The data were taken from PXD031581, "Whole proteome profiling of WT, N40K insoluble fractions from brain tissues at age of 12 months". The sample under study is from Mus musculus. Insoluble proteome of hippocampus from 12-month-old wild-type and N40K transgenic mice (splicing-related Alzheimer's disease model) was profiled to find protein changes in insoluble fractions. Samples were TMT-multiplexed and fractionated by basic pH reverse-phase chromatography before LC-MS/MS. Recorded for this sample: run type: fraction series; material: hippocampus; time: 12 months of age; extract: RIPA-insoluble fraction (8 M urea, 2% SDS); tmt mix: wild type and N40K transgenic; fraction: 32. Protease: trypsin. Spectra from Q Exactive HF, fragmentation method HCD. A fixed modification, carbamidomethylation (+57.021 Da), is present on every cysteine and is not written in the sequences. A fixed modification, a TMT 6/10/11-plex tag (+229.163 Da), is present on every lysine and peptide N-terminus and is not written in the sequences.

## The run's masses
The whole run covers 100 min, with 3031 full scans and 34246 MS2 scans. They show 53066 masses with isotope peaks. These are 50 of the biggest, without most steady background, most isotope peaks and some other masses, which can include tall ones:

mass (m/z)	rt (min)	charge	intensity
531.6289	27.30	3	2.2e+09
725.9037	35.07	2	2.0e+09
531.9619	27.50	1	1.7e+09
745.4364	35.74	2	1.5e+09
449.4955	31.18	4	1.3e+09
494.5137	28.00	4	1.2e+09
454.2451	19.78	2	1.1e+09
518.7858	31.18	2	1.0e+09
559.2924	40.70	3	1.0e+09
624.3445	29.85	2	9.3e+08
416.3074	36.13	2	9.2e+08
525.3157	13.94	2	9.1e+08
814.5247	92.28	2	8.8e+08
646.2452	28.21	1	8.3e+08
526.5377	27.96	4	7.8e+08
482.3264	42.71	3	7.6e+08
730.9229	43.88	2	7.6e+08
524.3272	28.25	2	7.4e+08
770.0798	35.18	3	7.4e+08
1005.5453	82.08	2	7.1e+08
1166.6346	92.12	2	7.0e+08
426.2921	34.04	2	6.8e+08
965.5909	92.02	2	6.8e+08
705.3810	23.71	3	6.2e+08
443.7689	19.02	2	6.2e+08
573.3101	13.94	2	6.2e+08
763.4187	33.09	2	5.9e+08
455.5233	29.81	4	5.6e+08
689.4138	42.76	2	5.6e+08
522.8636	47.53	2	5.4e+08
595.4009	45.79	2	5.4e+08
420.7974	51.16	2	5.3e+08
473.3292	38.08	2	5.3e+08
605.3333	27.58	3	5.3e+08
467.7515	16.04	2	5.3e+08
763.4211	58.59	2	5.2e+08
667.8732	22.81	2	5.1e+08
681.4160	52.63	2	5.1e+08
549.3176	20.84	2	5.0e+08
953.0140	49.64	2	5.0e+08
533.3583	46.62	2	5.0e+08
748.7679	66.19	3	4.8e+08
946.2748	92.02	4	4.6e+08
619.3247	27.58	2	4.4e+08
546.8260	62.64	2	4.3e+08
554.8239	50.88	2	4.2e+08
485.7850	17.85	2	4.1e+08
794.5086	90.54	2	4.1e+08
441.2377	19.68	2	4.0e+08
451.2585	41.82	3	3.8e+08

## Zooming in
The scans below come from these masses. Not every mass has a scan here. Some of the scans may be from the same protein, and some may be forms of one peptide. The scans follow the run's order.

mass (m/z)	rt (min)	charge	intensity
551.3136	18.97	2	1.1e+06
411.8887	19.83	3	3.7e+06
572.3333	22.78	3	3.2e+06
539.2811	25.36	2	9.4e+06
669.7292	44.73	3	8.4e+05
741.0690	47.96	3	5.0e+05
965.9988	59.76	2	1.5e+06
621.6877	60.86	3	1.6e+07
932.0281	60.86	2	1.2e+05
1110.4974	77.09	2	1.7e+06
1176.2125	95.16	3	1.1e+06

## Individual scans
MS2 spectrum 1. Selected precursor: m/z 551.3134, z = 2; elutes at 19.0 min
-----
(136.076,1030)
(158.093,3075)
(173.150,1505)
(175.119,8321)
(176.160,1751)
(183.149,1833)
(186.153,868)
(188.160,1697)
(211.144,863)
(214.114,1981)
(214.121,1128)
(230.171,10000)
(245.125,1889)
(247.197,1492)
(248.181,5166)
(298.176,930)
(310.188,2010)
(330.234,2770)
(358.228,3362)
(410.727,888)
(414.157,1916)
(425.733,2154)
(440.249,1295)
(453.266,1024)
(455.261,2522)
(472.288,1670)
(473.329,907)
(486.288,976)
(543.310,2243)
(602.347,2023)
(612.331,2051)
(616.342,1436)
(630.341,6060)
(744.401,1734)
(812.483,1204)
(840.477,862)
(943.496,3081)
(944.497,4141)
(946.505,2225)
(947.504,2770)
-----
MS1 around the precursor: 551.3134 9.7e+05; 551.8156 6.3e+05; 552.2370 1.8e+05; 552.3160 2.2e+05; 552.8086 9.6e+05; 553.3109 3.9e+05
ID: QQGSPLSR [99%]
Matched peaks:
y_1-NH3: 158.093
y_1: 175.119
int PL-CO: 183.149
int PL: 211.144
whole tag: 230.171
y_2-NH3: 245.125
int SPL: 298.176
a_1: 330.234
b_1: 358.228
y_4-NH3: 455.261
y_4: 472.288
b_2: 486.288
b_3: 543.310
a_4: 602.347
b_4-H2O: 612.331
y_6: 616.342
b_4: 630.341
y_7: 744.401
a_6: 812.483
b_6: 840.477

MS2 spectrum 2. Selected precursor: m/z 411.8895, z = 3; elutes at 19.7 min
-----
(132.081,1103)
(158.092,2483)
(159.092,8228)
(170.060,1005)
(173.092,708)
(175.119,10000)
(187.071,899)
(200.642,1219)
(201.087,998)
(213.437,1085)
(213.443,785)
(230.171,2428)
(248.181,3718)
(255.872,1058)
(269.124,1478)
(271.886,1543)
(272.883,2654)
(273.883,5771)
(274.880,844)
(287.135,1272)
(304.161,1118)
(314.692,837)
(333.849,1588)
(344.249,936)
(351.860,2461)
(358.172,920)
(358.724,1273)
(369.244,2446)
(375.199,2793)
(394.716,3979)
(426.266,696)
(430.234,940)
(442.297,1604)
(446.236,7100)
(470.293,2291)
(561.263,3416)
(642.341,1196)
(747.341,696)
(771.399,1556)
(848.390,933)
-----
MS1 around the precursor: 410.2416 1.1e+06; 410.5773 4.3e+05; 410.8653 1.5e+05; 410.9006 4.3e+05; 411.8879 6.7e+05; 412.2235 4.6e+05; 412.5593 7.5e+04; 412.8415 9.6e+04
ID: RTWDAAER [99%]
Matched peaks:
y_1-NH3: 158.092
immonium W: 159.092
int AE-CO: 173.092
y_1: 175.119
int DA: 187.071
int AE: 201.087
whole tag: 230.171
y_2-NH3: 287.135
y_2: 304.161
y_3-NH3: 358.172
y_3: 375.199
b_4²⁺: 394.716
b_5²⁺: 430.234
y_4: 446.236
b_2-NH3: 470.293
y_5: 561.263
y_6: 747.341
b_4-NH3: 771.399
y_7: 848.390

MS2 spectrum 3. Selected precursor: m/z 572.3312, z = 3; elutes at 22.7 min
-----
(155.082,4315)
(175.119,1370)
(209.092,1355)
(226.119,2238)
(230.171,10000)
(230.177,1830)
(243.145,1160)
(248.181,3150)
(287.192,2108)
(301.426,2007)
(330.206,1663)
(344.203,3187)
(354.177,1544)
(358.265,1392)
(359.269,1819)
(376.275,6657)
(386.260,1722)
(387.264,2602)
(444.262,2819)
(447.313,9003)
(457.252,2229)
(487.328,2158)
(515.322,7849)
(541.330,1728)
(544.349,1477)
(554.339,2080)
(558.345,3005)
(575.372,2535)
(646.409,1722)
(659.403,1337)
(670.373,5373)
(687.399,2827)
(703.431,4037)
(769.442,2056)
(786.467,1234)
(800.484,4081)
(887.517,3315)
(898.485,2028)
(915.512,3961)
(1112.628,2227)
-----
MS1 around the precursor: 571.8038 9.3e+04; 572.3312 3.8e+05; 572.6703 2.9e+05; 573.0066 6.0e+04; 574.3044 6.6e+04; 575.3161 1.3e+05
ID: TRAEVEPGAQAK [90%]
Matched peaks:
int PG: 155.082
int PGA: 226.119
whole tag: 230.171
b_4²⁺: 344.203
int PGAQ: 354.177
y_1-H2O: 358.265
y_1: 376.275
y_2: 447.313
b_3-NH3: 541.330
y_3-NH3: 558.345
y_3: 575.372
y_4: 646.409
a_4: 659.403
b_4: 687.399
y_5: 703.431
b_5-NH3: 769.442
b_5: 786.467
y_6: 800.484
a_6: 887.517
b_6-NH3: 898.485
b_6: 915.512

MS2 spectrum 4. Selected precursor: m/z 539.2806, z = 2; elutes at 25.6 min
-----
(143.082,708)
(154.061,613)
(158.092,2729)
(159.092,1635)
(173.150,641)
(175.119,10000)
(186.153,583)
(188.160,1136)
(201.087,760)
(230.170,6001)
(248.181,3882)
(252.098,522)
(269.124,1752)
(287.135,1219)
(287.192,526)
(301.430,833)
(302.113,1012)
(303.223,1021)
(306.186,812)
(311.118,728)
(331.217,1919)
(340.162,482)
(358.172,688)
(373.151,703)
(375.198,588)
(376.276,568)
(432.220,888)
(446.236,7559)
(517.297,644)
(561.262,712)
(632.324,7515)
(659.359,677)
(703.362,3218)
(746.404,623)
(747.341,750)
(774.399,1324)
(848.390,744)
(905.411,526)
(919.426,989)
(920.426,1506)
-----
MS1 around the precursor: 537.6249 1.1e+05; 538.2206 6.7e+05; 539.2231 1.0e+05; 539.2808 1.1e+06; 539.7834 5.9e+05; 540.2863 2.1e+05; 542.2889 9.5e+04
Against scan 2, the neutral mass is about 156.10 Da lighter. Recurring here: scan 2's y_1, y_3, y_4, y_5 and y_6.
ID: TWDAAER [99%]
Matched peaks:
int AA: 143.082
y_1-NH3: 158.092
immonium W: 159.092
y_1: 175.119
int AE: 201.087
whole tag: 230.170
y_2-NH3: 287.135
int WD: 302.113
a_1: 303.223
b_1: 331.217
y_3-NH3: 358.172
int WDA: 373.151
y_3: 375.198
y_4: 446.236
b_2: 517.297
y_5: 561.262
b_3: 632.324
b_4: 703.362
a_5: 746.404
y_6: 747.341
b_5: 774.399

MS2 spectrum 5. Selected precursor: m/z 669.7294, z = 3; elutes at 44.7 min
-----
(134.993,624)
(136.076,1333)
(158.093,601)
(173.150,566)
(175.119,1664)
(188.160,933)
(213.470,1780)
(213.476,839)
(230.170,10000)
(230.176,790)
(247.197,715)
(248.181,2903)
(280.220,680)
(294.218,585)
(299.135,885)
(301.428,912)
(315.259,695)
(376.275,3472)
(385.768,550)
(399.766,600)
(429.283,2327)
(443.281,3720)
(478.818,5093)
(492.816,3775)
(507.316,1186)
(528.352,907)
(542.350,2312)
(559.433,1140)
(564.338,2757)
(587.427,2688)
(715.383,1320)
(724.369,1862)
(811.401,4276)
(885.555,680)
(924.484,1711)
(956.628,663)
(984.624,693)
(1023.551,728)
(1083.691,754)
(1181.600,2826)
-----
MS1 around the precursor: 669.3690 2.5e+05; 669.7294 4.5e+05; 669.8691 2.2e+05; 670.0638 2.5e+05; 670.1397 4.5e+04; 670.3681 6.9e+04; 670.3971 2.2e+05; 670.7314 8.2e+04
ID: KPNSVVISCGMK [99%]
Matched peaks:
whole tag: 230.170
b_1²⁺: 294.218
int PNS: 299.135
y_1: 376.275
b_3²⁺: 399.766
b_4²⁺: 443.281
b_5²⁺: 492.816
y_2: 507.316
b_6²⁺: 542.350
a_1: 559.433
y_3: 564.338
b_1: 587.427
y_4: 724.369
y_5: 811.401
b_4: 885.555
y_6: 924.484
a_5: 956.628
b_5: 984.624
y_7: 1023.551
b_6: 1083.691

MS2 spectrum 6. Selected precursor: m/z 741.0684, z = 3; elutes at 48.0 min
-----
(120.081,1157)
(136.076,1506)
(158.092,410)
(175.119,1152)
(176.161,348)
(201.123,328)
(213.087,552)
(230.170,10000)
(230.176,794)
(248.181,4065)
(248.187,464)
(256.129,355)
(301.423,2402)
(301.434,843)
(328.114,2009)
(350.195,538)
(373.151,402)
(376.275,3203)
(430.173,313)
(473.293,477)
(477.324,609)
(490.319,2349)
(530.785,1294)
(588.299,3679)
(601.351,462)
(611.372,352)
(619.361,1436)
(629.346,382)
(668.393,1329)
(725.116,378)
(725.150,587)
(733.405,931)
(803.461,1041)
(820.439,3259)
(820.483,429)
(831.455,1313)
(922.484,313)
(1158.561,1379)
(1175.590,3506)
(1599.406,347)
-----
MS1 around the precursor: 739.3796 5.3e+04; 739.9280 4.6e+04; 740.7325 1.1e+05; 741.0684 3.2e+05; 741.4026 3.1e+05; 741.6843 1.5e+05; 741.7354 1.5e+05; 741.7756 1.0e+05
ID: ERIGYPDDIISNENK [98%]
Matched peaks:
immonium Y: 136.076
int IS: 201.123
int PD: 213.087
whole tag: 230.170
int PDD: 328.114
y_1: 376.275
y_2-NH3: 473.293
y_2: 490.319
b_7²⁺: 530.785
b_8²⁺: 588.299
y_3-H2O: 601.351
b_3-NH3: 611.372
y_3: 619.361
b_4-NH3: 668.393
y_4: 733.405
y_5: 820.439
b_5-NH3: 831.455
b_8-NH3: 1158.561
b_8: 1175.590

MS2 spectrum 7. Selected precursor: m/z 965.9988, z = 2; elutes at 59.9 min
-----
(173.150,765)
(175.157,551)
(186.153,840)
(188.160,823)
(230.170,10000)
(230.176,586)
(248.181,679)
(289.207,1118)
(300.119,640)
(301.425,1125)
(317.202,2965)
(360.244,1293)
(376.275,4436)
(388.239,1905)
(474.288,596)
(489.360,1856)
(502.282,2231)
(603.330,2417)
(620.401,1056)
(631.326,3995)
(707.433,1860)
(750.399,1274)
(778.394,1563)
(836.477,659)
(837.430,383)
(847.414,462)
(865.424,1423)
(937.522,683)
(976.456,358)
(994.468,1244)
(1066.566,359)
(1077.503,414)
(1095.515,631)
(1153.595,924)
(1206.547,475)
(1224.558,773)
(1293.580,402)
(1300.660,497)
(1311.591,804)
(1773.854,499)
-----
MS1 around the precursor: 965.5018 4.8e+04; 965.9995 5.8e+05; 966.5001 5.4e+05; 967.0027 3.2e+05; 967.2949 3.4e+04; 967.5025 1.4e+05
ID: SANEFSETESMLK [99%]
Matched peaks:
whole tag: 230.170
a_1: 289.207
b_1: 317.202
a_2: 360.244
y_1: 376.275
b_2: 388.239
a_3: 474.288
y_2: 489.360
b_3: 502.282
a_4: 603.330
y_3: 620.401
b_4: 631.326
y_4: 707.433
a_5: 750.399
b_5: 778.394
y_5: 836.477
a_6: 837.430
b_6-H2O: 847.414
b_6: 865.424
y_6: 937.522
b_7-H2O: 976.456
b_7: 994.468
y_7: 1066.566
b_8-H2O: 1077.503
b_8: 1095.515
y_8: 1153.595
b_9-H2O: 1206.547
b_9: 1224.558
b_10-H2O: 1293.580
y_9: 1300.660
b_10: 1311.591

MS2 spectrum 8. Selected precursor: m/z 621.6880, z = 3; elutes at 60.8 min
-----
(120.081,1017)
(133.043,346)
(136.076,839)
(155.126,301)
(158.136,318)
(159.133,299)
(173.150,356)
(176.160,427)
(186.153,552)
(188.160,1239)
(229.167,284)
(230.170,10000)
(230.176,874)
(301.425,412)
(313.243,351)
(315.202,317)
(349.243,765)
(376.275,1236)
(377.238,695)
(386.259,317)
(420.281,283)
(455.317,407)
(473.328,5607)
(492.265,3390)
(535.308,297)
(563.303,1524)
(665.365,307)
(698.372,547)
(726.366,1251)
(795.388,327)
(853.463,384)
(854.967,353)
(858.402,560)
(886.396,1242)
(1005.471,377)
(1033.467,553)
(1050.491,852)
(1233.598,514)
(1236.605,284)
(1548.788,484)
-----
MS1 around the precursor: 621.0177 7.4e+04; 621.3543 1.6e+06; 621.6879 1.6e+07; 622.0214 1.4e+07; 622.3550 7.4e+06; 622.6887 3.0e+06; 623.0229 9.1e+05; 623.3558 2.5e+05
ID: FDAYCFKPK [99%]
Matched peaks:
immonium F: 120.081
immonium C(cam): 133.043
immonium Y: 136.076
whole tag: 230.170
a_1: 349.243
y_1: 376.275
b_1: 377.238
y_2-H2O: 455.317
y_2: 473.328
b_2: 492.265
a_3: 535.308
b_3: 563.303
int CFK: 665.365
a_4: 698.372
b_4: 726.366
a_5: 858.402
b_5: 886.396
a_6: 1005.471
b_6: 1033.467

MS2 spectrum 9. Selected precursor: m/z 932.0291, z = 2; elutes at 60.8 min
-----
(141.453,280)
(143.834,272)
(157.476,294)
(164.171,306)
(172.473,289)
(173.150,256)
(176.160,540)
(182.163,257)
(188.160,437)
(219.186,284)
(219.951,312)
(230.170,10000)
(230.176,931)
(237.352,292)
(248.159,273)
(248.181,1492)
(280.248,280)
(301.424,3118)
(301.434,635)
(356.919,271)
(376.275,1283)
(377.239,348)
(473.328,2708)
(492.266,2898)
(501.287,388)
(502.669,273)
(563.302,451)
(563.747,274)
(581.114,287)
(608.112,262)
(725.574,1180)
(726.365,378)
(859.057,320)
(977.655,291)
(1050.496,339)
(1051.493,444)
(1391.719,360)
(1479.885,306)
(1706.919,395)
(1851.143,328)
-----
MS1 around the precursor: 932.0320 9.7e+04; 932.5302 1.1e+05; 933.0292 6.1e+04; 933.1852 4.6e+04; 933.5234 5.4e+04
The same neutral mass as scan 8, in a different charge state and at about the same time. Shared peaks include scan 8's b_1, b_2, b_3, b_4, y_1 and y_2.
ID: FDAYCFKPK [99%]
Matched peaks:
whole tag: 230.170
y_1: 376.275
b_1: 377.239
y_2: 473.328
b_2: 492.266
b_3: 563.302
b_4: 726.365
y_4: 977.655

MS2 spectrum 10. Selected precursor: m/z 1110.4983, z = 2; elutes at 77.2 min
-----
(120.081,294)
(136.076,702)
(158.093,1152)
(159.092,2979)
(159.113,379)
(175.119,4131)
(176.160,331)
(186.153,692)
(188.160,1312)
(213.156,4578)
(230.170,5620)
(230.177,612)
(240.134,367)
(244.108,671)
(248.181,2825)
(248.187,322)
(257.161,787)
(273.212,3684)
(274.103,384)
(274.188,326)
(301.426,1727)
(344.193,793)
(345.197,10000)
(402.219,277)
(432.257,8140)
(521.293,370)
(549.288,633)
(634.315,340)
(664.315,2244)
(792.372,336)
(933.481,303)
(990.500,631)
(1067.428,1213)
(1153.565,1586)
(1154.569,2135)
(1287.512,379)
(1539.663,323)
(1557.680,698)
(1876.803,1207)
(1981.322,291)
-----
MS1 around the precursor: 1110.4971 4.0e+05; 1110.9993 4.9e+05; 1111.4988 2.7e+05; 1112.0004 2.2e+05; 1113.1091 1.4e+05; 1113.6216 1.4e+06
ID: N(deam)GFDQCDYGWLSDASVR [99%]
Matched peaks:
immonium F: 120.081
immonium Y: 136.076
y_1-NH3: 158.093
immonium W: 159.092
y_1: 175.119
whole tag: 230.170
int GW: 244.108
y_2-NH3: 257.161
int SDA: 274.103
y_2: 274.188
y_3-NH3: 344.193
b_1: 345.197
b_2: 402.219
y_4: 432.257
a_3: 521.293
b_3: 549.288
y_6: 634.315
b_4: 664.315
b_5: 792.372
y_8: 933.481
y_9: 990.500
b_7: 1067.428
y_10: 1153.565
y_10 M+1: 1154.569
b_9: 1287.512
y_13-NH3: 1539.663

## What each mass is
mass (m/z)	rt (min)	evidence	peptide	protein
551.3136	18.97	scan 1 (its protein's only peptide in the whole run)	QQGSPLSR	Git2 (rests on one peptide)
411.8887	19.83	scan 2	RTWDAAER	Vcan
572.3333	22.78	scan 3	TRAEVEPGAQAK	Gprasp1
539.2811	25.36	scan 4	TWDAAER	Vcan
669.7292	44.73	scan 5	KPNSVVISCGMK	Drg2
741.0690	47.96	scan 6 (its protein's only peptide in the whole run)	ERIGYPDDIISNENK	Mme (rests on one peptide)
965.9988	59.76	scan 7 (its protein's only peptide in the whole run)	SANEFSETESMLK	Lta4h (rests on one peptide)
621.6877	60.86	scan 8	FDAYCFKPK	Vcan
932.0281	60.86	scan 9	FDAYCFKPK	Vcan
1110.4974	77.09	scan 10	N(deam)GFDQCDYGWLSDASVR	Vcan
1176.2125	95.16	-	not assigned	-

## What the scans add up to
- Scans 2, 4, 8, 9 and 10: 4 peptides of Versican core protein (Vcan, Q62059). These scans cover residues 289-305, 341-349 and 3150-3157 of its 3357 residues.